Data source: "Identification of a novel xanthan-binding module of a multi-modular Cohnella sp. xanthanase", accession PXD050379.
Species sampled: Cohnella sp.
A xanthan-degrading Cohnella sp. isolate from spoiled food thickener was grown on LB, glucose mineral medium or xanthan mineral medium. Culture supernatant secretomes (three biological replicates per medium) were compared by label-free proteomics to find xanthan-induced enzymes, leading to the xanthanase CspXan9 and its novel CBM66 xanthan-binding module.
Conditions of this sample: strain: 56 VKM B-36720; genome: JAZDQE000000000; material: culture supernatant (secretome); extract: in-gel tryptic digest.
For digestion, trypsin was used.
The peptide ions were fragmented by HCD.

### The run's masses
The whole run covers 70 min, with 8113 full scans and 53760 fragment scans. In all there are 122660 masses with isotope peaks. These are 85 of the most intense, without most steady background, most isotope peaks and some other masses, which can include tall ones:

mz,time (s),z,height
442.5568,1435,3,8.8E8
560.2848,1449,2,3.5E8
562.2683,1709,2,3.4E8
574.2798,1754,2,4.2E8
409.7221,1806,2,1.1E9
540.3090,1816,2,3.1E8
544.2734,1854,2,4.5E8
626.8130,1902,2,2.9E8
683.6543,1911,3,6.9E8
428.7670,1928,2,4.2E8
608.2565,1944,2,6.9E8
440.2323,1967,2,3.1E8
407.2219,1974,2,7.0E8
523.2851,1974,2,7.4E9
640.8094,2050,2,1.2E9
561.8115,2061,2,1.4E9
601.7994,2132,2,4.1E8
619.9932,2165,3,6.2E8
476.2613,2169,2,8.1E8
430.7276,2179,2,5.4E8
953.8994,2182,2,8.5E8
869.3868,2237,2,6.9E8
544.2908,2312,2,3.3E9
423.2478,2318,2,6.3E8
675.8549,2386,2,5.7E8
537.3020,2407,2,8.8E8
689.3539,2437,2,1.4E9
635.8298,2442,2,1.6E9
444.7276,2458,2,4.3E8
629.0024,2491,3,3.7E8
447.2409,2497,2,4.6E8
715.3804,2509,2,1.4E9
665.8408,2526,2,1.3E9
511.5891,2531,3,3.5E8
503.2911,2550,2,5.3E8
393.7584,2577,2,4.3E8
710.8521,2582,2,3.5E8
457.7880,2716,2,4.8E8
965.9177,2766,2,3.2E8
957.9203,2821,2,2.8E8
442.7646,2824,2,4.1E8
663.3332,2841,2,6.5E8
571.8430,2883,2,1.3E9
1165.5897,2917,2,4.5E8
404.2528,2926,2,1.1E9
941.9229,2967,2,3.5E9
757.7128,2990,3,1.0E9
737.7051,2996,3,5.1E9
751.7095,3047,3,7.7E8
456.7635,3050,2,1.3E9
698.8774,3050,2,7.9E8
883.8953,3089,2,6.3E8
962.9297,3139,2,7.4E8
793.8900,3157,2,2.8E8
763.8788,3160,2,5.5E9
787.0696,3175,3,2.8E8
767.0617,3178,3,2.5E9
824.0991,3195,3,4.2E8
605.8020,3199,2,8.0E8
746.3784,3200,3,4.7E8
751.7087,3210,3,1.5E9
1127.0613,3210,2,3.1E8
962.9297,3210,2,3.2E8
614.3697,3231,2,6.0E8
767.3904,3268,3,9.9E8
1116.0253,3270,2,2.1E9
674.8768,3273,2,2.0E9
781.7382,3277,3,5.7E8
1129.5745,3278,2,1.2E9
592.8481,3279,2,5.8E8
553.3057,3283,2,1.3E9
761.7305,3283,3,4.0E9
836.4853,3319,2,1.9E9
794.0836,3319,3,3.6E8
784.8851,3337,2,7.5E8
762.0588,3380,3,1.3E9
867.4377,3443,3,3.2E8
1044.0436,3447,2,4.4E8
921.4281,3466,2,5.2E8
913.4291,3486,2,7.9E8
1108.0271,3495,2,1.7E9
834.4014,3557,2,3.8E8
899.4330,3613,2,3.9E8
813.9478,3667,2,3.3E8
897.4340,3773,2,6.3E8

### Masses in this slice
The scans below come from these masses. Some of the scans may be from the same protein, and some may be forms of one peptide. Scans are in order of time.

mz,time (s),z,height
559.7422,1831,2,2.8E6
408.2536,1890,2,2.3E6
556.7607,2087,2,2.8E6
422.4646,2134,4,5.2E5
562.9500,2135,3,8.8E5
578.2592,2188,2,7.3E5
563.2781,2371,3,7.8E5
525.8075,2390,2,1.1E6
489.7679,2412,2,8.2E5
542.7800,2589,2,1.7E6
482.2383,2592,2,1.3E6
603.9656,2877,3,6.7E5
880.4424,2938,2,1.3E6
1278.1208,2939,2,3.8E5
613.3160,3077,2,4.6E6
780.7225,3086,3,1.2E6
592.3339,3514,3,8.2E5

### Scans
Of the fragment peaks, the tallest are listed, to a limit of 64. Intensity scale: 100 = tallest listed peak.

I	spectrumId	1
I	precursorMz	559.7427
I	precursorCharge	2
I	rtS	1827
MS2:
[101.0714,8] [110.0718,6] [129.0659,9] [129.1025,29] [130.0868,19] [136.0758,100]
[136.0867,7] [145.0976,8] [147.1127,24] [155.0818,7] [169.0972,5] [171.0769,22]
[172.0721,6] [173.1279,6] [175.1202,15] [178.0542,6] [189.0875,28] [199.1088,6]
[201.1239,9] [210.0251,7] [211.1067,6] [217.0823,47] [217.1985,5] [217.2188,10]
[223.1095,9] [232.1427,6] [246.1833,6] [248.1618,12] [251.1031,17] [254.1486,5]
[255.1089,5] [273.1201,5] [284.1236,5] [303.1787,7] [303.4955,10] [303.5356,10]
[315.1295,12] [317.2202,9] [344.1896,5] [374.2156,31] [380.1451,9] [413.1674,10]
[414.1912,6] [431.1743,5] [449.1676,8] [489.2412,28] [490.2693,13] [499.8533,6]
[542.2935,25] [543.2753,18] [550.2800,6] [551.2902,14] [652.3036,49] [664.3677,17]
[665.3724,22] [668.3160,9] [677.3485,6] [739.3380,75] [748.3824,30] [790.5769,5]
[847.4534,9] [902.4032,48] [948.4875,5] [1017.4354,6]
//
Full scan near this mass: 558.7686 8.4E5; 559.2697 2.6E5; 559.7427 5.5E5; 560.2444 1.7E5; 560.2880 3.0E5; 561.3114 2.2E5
Peak labels:
  175.1202 y1 +R
  232.1427 y2 +G
  303.1787 y3 +A
  374.2156 y4 +A
  489.2412 y5 +D
  652.3036 y6 +Y
  739.3380 y7 +S
  902.4032 y8 +Y
  1017.4354 y9 +D
  217.0823 b2 +TD
  380.1451 b3 +Y
  449.1676 b4-H2O
  189.0875 a2
  101.0714 internal AG-CO
  129.0659 internal AG
  223.1095 internal YS-CO
  251.1031 internal YS
  315.1295 internal DAAG
  136.0758 imm Y
Likeliest peptide: TDYSYDAAGR (high)

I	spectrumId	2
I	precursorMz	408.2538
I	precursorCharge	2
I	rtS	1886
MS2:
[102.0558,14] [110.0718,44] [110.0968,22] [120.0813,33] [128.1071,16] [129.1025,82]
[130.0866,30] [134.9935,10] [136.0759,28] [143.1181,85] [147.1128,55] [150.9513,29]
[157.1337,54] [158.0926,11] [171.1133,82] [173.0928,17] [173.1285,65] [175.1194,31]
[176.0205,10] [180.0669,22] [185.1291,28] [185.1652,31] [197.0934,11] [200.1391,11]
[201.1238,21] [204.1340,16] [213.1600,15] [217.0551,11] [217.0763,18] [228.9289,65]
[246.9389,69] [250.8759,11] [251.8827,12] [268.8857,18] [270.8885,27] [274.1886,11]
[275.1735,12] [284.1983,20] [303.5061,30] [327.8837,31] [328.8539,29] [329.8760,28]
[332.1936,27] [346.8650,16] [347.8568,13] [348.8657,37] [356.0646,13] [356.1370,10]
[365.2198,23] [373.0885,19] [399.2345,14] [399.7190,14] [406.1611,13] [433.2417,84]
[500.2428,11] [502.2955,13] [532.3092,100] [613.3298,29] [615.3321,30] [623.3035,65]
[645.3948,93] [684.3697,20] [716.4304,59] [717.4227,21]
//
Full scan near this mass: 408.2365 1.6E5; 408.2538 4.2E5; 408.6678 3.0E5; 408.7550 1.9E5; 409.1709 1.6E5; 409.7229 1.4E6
Peak labels:
  147.1128 y1 +K
  204.1340 y2 +G
  275.1735 y3 +A
  332.1936 y4 +G
  433.2417 y5 +T
  532.3092 y6 +V
  645.3948 y7 +I
  716.4304 y8 +A
  171.1133 b2 +VA
  284.1983 b3 +I
  129.1025 y1-H2O
  130.0866 y1-NH3
  143.1181 a2
Likeliest peptide: VAIVTGAGK (high)

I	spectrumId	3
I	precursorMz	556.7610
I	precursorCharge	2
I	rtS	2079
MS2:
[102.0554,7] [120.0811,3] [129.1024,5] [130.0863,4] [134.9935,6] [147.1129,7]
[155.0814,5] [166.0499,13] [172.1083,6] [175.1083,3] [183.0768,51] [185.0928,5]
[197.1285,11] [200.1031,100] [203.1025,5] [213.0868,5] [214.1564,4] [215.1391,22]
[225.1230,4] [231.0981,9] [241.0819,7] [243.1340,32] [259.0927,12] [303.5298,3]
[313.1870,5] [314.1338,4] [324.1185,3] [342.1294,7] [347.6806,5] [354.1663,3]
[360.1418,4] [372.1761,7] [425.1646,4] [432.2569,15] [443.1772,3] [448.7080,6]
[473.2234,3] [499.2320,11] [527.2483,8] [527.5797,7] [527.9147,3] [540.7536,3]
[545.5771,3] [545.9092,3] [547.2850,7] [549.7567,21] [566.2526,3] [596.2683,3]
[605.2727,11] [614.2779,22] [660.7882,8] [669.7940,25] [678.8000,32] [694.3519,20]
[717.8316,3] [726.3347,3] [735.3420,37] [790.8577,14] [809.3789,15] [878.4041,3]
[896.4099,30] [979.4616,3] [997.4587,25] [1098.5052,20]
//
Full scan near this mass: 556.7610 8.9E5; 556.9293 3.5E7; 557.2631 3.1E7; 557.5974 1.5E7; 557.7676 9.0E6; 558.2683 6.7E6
Peak labels: nothing assigned
Likeliest peptide: unknown

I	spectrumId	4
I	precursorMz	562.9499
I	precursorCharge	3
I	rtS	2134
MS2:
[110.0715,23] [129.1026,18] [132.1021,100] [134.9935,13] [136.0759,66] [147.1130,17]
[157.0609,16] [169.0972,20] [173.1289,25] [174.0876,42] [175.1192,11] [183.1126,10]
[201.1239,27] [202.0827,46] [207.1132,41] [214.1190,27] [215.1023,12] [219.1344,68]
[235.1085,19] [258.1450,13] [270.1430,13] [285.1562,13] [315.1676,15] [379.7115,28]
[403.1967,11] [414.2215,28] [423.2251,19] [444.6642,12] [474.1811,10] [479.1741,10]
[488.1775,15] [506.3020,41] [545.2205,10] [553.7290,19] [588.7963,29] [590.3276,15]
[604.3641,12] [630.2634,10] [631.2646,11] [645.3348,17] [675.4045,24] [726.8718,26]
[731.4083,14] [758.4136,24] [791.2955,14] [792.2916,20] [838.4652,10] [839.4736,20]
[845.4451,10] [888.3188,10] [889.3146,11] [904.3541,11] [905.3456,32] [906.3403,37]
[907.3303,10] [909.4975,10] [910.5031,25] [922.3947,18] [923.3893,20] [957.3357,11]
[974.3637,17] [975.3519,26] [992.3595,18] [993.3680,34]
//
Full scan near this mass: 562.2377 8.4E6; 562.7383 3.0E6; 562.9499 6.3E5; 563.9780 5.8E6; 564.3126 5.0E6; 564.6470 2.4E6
Peak labels:
  175.1192 y1 +R
  731.4083 y7
  588.7963 y11²⁺
  645.3348 y12²⁺ +L
  726.8718 y13²⁺ +Y
  235.1085 b2 +AY
  207.1132 a2
  110.0715 imm H
  136.0759 imm Y
Likeliest peptide: AYYLHNGHGDVTALR (fairly high)

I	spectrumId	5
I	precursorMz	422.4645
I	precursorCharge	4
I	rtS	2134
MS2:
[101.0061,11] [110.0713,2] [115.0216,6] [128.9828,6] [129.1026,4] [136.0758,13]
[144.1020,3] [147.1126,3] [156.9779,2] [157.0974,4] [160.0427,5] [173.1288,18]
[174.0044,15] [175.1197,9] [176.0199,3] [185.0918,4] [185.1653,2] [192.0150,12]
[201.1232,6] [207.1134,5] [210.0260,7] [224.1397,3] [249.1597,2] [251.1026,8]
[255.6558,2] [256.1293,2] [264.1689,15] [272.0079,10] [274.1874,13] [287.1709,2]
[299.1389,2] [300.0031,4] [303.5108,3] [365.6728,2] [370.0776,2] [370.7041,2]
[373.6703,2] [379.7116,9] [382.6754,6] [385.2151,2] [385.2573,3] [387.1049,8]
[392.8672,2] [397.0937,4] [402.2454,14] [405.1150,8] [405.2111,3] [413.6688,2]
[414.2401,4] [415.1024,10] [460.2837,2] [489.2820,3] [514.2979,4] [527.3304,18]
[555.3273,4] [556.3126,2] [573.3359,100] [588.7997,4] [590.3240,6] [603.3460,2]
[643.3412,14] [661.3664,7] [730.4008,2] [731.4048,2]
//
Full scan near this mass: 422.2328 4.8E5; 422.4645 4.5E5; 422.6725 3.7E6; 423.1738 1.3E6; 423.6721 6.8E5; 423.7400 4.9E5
The same neutral mass as scan 4, in a different charge state and at about the same time. Shared peaks include scan 4's y1, y7 and y11²⁺.
Peak labels:
  175.1197 y1 +R
  460.2837 y4 +TAL
  731.4048 y7 +GDV
  588.7997 y11²⁺
  392.8672 y11³⁺
  207.1134 a2
  110.0713 imm H
  136.0758 imm Y
Likeliest peptide: AYYLHNGHGDVTALR (fairly high)

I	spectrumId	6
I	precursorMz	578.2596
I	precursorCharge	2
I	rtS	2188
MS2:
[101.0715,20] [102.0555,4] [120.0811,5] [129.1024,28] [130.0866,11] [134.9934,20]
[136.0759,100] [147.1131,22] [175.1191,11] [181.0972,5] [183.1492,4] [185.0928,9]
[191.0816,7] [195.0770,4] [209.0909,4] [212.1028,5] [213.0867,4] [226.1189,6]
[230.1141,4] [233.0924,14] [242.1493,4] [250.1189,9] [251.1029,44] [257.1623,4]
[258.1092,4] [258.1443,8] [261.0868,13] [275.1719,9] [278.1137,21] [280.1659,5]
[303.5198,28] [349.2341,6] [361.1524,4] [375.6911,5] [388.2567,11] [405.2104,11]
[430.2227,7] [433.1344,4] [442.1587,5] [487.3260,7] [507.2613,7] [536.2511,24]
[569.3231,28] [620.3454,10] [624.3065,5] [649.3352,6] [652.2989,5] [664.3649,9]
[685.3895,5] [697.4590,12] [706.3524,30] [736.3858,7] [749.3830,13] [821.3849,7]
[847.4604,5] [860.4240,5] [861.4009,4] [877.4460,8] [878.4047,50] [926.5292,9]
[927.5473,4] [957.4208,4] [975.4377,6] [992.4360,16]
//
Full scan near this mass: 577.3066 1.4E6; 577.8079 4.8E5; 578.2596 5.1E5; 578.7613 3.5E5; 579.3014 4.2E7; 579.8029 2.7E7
Peak labels:
  175.1191 y1 +R
  405.2104 y3 +TE
  536.2511 y4 +M
  649.3352 y5 +L
  706.3524 y6 +G
  821.3849 y7 +D
  878.4047 y8 +G
  278.1137 b2 +YN
  261.0868 b2-NH3
  433.1344 b4-NH3
  250.1189 a2
  102.0555 imm E
  136.0759 imm Y
Likeliest peptide: YNGDGLMTER (high)

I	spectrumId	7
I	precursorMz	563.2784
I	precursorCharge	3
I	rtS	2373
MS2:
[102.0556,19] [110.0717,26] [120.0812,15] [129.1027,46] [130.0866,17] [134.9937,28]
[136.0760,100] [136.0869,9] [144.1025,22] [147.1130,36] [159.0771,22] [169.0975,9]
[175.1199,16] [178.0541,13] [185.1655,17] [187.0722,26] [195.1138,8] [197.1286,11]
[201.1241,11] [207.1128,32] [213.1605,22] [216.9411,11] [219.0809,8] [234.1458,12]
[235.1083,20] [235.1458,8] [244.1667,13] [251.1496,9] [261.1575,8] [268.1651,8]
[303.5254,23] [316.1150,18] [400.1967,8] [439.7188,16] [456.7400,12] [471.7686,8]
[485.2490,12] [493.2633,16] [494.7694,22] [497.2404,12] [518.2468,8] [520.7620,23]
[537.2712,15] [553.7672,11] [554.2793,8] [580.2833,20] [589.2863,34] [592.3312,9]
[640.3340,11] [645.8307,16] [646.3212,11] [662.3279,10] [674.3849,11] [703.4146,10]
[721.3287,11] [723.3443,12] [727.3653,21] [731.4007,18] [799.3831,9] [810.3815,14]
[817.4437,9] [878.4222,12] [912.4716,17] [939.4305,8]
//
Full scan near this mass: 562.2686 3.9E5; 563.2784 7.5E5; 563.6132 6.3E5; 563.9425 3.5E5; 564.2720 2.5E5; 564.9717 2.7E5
Compared with scan 5, this peptide measures about 0.98 Da heavier. The peaks in common include that scan's y1 and y7. Moved by the same mass, divided by the ion's charge: that scan's y11²⁺ to 589.2863.
Peak labels:
  175.1199 y1 +R
  674.3849 y6
  731.4007 y7 +G
  520.7620 y10²⁺ +N(+0.98)GH
  589.2863 y11²⁺ +H
  645.8307 y12²⁺ +L
  727.3653 y13²⁺ +Y
  485.2490 y13³⁺
  235.1083 b2 +AY
  580.2833 y11-H2O²⁺
  207.1128 a2
  110.0717 imm H
  136.0760 imm Y
Likeliest peptide: AYYLHN(+0.98)GHGDVTALR (fairly high)

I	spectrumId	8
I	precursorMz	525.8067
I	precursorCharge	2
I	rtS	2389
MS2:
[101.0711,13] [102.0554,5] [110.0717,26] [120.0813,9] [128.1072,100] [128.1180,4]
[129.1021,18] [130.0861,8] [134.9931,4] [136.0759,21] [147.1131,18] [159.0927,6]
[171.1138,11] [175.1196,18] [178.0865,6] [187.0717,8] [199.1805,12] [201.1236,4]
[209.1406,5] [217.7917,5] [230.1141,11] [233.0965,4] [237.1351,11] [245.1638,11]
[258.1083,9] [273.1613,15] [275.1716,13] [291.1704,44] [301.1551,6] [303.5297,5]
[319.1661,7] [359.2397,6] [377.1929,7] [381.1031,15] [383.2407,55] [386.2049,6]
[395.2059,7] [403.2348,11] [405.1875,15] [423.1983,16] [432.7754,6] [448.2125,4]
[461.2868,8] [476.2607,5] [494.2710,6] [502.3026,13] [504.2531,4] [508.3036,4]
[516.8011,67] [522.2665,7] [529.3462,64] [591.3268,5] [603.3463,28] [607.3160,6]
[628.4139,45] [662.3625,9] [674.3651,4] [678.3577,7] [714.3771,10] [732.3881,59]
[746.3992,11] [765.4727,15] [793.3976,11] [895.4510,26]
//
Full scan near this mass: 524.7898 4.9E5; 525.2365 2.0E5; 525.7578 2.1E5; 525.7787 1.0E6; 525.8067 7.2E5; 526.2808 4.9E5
Peak labels:
  175.1196 y1 +R
  359.2397 y3 +IA
  529.3462 y5 +GL
  628.4139 y6 +V
  765.4727 y7 +H
  383.2407 y7²⁺
  432.7754 y8²⁺ +V
  461.2868 y9²⁺ +G
  187.0717 b2 +EG
  423.1983 b4 +VH
  522.2665 b5 +V
  403.2348 b8²⁺ +GLI
  405.1875 b4-H2O
  504.2531 b5-H2O
  674.3651 b7-H2O
  102.0554 a1
  395.2059 a4
  494.2710 a5
  516.8011 prec-H2O²⁺
  110.0717 imm H
Likeliest peptide: EGVHVGLIAR (high)

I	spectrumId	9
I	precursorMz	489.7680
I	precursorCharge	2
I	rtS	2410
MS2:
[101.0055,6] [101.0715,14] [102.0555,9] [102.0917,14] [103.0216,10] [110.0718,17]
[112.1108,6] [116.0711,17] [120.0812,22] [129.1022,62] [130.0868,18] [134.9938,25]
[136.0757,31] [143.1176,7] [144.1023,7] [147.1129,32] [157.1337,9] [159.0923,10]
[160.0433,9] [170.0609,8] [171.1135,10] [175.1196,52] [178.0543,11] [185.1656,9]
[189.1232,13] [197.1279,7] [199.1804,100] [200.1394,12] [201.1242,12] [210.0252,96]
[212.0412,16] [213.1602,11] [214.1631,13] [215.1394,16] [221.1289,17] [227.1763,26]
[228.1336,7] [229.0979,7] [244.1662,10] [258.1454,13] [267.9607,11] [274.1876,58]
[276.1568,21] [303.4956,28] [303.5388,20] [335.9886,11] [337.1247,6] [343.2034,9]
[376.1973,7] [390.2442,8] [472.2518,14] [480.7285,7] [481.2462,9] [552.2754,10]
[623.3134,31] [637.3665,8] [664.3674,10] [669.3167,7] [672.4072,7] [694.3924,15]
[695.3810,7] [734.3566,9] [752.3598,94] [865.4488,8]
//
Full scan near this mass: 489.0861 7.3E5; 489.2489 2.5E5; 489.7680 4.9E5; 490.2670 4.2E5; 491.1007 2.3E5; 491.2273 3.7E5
Peak labels:
  175.1196 y1 +R
  274.1876 y2 +V
  552.2754 y4 +YD
  623.3134 y5 +A
  752.3598 y6 +E
  865.4488 y7 +I
  227.1763 b2 +LI
  734.3566 y6-H2O
  199.1804 a2
  481.2462 prec-NH3²⁺
  102.0555 imm E
  136.0757 imm Y
Likeliest peptide: LIEAYDVR (fairly high)

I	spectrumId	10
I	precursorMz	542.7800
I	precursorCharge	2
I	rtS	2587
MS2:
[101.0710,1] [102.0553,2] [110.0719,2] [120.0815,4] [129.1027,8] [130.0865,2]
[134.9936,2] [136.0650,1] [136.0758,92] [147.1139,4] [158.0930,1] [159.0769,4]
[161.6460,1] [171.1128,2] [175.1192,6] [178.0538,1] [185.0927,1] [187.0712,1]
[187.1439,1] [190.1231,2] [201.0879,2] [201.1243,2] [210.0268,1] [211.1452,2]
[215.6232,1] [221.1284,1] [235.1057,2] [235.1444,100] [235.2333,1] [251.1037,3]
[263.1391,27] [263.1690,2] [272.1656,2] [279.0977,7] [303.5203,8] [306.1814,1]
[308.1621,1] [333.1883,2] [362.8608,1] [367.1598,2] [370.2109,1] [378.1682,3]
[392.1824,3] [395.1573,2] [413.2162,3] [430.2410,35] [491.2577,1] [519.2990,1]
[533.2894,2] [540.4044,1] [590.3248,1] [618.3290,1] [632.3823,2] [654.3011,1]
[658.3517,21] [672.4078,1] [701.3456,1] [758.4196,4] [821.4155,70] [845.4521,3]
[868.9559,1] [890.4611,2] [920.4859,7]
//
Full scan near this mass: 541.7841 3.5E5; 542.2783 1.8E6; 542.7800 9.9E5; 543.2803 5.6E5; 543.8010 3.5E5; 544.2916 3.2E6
Peak labels:
  175.1192 y1 +R
  333.1883 y3 +TG
  430.2410 y4 +P
  215.6232 y4²⁺
  272.1656 y5²⁺ +L
  658.3517 y6 +D
  821.4155 y7 +Y
  920.4859 y8 +V
  263.1391 b2 +YV
  158.0930 y1-NH3
  413.2162 y4-NH3
  235.1444 a2
  159.0769 internal TG
  211.1452 internal LP
  251.1037 internal YD-CO
  279.0977 internal YD
  378.1682 internal VYD
  392.1824 internal YDL
  136.0758 imm Y
Likeliest peptide: YVYDLPTGR as its M+1 isotope (high)

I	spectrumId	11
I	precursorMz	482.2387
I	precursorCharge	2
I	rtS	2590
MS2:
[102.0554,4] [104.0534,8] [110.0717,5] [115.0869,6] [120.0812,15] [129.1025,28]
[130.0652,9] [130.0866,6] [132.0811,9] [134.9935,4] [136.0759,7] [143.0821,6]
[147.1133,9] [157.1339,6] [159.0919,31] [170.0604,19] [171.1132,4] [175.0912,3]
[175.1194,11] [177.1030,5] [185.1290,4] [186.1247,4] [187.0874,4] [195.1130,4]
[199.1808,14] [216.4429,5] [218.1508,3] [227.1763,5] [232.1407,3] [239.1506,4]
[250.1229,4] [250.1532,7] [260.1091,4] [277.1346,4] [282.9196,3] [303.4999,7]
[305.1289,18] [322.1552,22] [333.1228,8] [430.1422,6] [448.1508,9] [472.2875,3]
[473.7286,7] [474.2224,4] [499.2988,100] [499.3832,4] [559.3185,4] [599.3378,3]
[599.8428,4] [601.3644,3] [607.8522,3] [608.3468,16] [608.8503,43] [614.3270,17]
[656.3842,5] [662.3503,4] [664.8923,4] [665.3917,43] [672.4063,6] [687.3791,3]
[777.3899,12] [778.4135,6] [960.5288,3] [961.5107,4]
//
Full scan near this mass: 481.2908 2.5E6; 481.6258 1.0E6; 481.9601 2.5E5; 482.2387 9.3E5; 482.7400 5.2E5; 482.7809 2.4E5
Peak labels:
  175.1194 y1 +R
  232.1407 y2 +G
  499.2988 y5 +PGL
  250.1532 y5²⁺
  614.3270 y6 +D
  777.3899 y7 +Y
  322.1552 a2
  473.7286 prec-NH3²⁺
  136.0759 imm Y
  159.0919 imm W
Likeliest peptide: WYDPGLGR (high)

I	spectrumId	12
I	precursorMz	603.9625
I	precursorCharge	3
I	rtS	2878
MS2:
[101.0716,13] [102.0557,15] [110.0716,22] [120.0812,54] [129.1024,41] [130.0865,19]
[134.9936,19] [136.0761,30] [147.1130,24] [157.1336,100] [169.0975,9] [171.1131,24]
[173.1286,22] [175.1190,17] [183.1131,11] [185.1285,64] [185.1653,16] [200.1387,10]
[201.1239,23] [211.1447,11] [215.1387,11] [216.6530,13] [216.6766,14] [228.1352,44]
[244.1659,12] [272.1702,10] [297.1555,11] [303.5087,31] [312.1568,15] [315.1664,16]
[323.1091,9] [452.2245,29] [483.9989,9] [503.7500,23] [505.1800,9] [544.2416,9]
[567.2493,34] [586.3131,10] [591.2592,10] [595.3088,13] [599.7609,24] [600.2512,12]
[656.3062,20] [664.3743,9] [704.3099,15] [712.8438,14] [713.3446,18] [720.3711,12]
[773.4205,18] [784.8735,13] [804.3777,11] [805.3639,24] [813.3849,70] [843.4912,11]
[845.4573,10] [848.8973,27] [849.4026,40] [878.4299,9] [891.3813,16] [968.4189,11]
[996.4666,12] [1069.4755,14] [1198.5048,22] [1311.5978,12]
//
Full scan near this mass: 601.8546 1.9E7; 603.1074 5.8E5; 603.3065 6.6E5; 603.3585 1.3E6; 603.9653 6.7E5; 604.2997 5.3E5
Peak labels:
  175.1190 y1 +R
  452.2245 y4 +GYG
  567.2493 y5 +D
  704.3099 y6 +H
  805.3639 y7 +T
  968.4189 y8 +Y
  1069.4755 y9 +T
  1198.5048 y10 +E
  599.7609 y10²⁺
  1311.5978 y11 +L
  656.3062 y11²⁺
  712.8438 y12²⁺ +L
  784.8735 y14²⁺ +GS
  813.3849 y15²⁺ +G
  848.8973 y16²⁺ +A
  185.1285 b2 +LA
  804.3777 y15-H2O²⁺
  157.1336 a2
  173.1286 internal SL-CO
  183.1131 internal SL-H2O
  201.1239 internal SL
  315.1664 internal GGSL
  102.0557 imm E
  110.0716 imm H
  136.0761 imm Y
  713.3446 y12²⁺ iso1
  849.4026 y16²⁺ iso1
Likeliest peptide: LAGGSLLETYTHDGYGR (high)

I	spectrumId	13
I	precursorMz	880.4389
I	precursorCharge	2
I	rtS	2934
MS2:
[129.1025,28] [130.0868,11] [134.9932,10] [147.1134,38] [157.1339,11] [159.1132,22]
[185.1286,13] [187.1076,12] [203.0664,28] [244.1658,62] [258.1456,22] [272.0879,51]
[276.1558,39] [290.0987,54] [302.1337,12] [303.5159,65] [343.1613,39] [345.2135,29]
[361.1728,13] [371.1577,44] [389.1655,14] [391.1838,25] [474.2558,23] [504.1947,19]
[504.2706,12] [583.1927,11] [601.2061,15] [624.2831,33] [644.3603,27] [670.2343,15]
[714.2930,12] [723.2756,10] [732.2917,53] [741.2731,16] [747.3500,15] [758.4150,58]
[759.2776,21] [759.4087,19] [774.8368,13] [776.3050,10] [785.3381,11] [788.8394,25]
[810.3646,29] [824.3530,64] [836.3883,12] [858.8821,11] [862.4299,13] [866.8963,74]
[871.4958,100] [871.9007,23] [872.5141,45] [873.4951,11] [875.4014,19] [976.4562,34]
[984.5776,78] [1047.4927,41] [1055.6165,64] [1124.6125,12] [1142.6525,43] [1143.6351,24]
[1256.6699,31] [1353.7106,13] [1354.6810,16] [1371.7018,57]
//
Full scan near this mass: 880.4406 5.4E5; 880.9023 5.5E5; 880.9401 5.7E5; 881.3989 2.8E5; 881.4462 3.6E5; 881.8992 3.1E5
Peak labels:
  147.1134 y1 +K
  244.1658 y2 +P
  345.2135 y3 +T
  474.2558 y4 +E
  644.3603 y6 +GI
  758.4150 y7 +N
  871.4958 y8 +L
  984.5776 y9 +I
  1055.6165 y10 +A
  1142.6525 y11 +S
  1256.6699 y12 +N
  1371.7018 y13 +D
  203.0664 b2 +SD
  290.0987 b3 +S
  389.1655 b4 +V
  504.1947 b5 +D
  776.3050 b8 +NSA
  129.1025 y1-H2O
  130.0868 y1-NH3
  1124.6125 y11-H2O
  1353.7106 y13-H2O
  1354.6810 y13-NH3
  272.0879 b3-H2O
  371.1577 b4-H2O
  601.2061 b6-NH3
  759.2776 b8-NH3
  361.1728 a4
  157.1339 internal AI-CO
  159.1132 internal SV-CO
  185.1286 internal AI
  187.1076 internal SV
  302.1337 internal DSV
Likeliest peptide: SDSVDNSAILNGIETPK (high)

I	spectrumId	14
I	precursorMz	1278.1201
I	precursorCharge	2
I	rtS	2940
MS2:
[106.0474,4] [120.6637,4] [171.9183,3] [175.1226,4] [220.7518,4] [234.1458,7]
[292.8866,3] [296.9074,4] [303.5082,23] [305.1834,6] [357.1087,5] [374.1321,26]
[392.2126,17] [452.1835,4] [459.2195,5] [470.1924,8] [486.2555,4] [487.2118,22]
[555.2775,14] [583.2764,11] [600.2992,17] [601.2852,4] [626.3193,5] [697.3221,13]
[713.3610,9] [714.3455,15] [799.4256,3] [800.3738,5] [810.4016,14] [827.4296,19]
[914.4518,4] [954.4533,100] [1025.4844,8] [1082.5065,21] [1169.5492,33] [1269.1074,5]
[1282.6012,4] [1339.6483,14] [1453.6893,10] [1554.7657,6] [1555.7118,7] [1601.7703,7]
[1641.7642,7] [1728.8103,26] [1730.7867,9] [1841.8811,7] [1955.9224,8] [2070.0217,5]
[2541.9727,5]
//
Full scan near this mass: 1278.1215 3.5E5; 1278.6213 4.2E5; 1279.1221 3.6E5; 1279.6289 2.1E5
Peak labels:
  234.1458 y2 +SK
  305.1834 y3 +A
  392.2126 y4 +S
  555.2775 y5 +Y
  626.3193 y6 +A
  800.3738 y8 +SS
  954.4533 y10 +PG
  1025.4844 y11 +A
  1082.5065 y12 +G
  1169.5492 b12-NH3
  1339.6483 b14-NH3
  1453.6893 b15-NH3
Likeliest peptide: NGGDIINISSTNGLNGAPGSSAYSASK as its M+3 isotope (medium) or NGGDIINISSTNGLN(+0.98)GAPGSSAYSASK as its M+2 isotope (very low) or N(+0.98)GGDIINISSTNGLNGAPGSSAYSASK as its M+2 isotope (very low)

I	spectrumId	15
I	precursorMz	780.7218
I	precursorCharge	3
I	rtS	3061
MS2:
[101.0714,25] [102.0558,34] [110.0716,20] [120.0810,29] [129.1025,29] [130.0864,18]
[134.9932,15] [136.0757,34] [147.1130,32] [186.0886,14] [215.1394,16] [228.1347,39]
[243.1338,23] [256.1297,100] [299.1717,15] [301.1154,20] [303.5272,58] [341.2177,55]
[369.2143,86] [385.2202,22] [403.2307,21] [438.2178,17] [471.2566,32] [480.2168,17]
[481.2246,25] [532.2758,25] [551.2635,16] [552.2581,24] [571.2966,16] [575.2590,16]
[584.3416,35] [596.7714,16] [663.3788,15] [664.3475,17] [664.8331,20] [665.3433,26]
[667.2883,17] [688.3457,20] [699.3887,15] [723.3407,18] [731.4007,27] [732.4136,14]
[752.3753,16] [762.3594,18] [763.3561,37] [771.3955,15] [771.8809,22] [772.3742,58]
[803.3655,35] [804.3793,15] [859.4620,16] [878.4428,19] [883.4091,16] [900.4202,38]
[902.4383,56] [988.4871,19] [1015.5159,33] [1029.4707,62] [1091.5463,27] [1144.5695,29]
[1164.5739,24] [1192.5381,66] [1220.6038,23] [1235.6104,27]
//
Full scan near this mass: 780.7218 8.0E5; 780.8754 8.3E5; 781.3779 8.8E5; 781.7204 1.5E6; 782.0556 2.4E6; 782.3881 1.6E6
Peak labels:
  147.1130 y1 +K
  403.2307 y4 +NAA
  663.3788 y6 +FI
  1220.6038 y10
  551.2635 b5
  664.3475 b6 +I
  878.4428 b8 +DV
  129.1025 y1-H2O
  130.0864 y1-NH3
  385.2202 y4-H2O
  101.0714 imm Q
  102.0558 imm E
  110.0716 imm H
  120.0810 imm F
Likeliest peptide: LGEHNIDVLEWNEQFINAAK (low)

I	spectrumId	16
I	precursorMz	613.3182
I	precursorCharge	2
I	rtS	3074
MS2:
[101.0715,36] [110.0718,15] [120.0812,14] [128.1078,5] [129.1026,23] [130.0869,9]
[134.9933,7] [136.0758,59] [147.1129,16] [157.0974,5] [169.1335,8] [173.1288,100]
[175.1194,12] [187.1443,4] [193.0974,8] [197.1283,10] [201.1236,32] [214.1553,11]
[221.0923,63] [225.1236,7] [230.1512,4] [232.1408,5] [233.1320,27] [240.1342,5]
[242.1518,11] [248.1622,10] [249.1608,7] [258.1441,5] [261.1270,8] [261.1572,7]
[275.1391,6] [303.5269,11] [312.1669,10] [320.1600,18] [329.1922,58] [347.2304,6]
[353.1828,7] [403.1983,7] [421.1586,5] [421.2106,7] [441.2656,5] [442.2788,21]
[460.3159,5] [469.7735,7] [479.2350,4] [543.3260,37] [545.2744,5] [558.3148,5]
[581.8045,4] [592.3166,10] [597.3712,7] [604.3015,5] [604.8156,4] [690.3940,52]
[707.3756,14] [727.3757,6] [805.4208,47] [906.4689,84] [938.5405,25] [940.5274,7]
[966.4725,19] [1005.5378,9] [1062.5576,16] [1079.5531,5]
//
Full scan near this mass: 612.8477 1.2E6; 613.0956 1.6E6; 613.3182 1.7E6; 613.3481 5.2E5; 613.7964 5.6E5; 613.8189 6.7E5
Peak labels:
  175.1194 y1 +R
  232.1408 y2 +G
  329.1922 y3 +P
  442.2788 y4 +L
  543.3260 y5 +T
  690.3940 y6 +F
  805.4208 y7 +D
  906.4689 y8 +T
  1005.5378 y9 +V
  1062.5576 y10 +G
  221.0923 b2 +YG
  320.1600 b3 +V
  421.2106 b4 +T
  312.1669 y3-NH3
  403.1983 b4-H2O
  193.0974 a2
  129.1026 internal GV-CO
  157.0974 internal GV
  173.1288 internal VT-CO
  201.1236 internal VT
  240.1342 internal GVT-H2O
  258.1441 internal GVT
  120.0812 imm F
  136.0758 imm Y
Likeliest peptide: YGVTDFTLPGR (high)

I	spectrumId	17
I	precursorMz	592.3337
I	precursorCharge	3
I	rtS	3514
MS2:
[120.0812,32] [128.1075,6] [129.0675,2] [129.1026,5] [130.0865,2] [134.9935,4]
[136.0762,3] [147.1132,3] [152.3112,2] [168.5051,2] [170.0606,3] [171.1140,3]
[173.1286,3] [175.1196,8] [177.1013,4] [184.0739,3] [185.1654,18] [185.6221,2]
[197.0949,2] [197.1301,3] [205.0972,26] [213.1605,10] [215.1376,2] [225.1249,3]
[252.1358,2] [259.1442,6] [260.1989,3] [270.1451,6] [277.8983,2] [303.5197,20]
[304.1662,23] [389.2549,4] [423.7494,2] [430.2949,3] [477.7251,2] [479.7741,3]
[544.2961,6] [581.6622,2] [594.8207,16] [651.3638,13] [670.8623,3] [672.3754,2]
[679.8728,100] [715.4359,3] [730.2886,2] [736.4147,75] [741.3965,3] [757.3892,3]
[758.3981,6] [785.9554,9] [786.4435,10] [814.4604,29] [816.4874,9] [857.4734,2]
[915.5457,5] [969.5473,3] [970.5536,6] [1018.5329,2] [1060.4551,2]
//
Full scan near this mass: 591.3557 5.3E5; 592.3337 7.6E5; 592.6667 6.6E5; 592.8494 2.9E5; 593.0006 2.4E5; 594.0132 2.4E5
Peak labels:
  175.1196 y1 +R
  479.7741 y8²⁺
  544.2961 y9²⁺ +E
  594.8207 y10²⁺ +T
  651.3638 y11²⁺ +L
  679.8728 y12²⁺ +G
  736.4147 y13²⁺ +I
  785.9554 y14²⁺ +V
  814.4604 y15²⁺ +G
  205.0972 b2 +FG
  304.1662 b3 +V
  741.3965 y6-NH3
  670.8623 y12-H2O²⁺
  177.1013 a2
  171.1140 internal IG
  185.1654 internal VI-CO
  197.1301 internal LT-H2O
  213.1605 internal VI
  215.1376 internal LT
  120.0812 imm F
Likeliest peptide: FGVIGLTESLAQEVRR (high)

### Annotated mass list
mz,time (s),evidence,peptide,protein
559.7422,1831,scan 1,TDYSYDAAGR,RHS repeat-associated core domain-containing protein (A0ABT6TRX3)
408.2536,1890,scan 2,VAIVTGAGK,3-ketoacyl-ACP reductase (A0ABT6TQE2)
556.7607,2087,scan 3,no label,-
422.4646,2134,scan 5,AYYLHNGHGDVTALR,RHS repeat-associated core domain-containing protein (A0ABT6TRX3)
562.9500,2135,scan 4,AYYLHNGHGDVTALR,RHS repeat-associated core domain-containing protein (A0ABT6TRX3)
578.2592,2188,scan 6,YNGDGLMTER,RHS repeat-associated core domain-containing protein (A0ABT6TRX3)
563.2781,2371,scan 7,AYYLHN(+0.98)GHGDVTALR,RHS repeat-associated core domain-containing protein (A0ABT6TRX3)
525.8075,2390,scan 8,EGVHVGLIAR,3-ketoacyl-ACP reductase (A0ABT6TQE2)
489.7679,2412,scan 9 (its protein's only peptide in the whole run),LIEAYDVR,ABC transporter ATP-binding protein (A0ABT6TEP6) (rests on one peptide)
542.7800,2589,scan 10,YVYDLPTGR as its M+1 isotope,RHS repeat-associated core domain-containing protein (A0ABT6TRX3)
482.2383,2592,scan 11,WYDPGLGR,RHS repeat-associated core domain-containing protein (A0ABT6TRX3)
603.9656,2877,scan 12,LAGGSLLETYTHDGYGR,RHS repeat-associated core domain-containing protein (A0ABT6TRX3)
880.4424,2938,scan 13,SDSVDNSAILNGIETPK,RHS repeat-associated core domain-containing protein (A0ABT6TRX3)
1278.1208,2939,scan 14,NGGDIINISSTNGLNGAPGSSAYSASK as its M+3 isotope (uncertain),3-ketoacyl-ACP reductase (A0ABT6TQE2)
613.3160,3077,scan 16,YGVTDFTLPGR,RHS repeat-associated core domain-containing protein (A0ABT6TRX3)
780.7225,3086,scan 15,LGEHNIDVLEWNEQFINAAK (only a guess),-
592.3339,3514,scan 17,FGVIGLTESLAQEVRR,3-ketoacyl-ACP reductase (A0ABT6TQE2)

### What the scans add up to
- Scans 1, 4, 5, 6, 7, 10, 11, 12, 13 and 16: 8 peptides of RHS repeat-associated core domain-containing protein (KB449_32005, A0ABT6TRX3, Cohnella hashimotonis). These scans cover residues 31-47, 76-86, 623-631, 754-763, 1062-1078, 1180-1189, 1243-1257 and 1306-1313 of its 1566 residues.
- Scans 2, 8, 14 and 17: 4 peptides of 3-ketoacyl-ACP reductase (KB449_29250, A0ABT6TQE2, Cohnella hashimotonis). These scans cover residues 9-17, 30-39 and 134-176 of its 241 residues.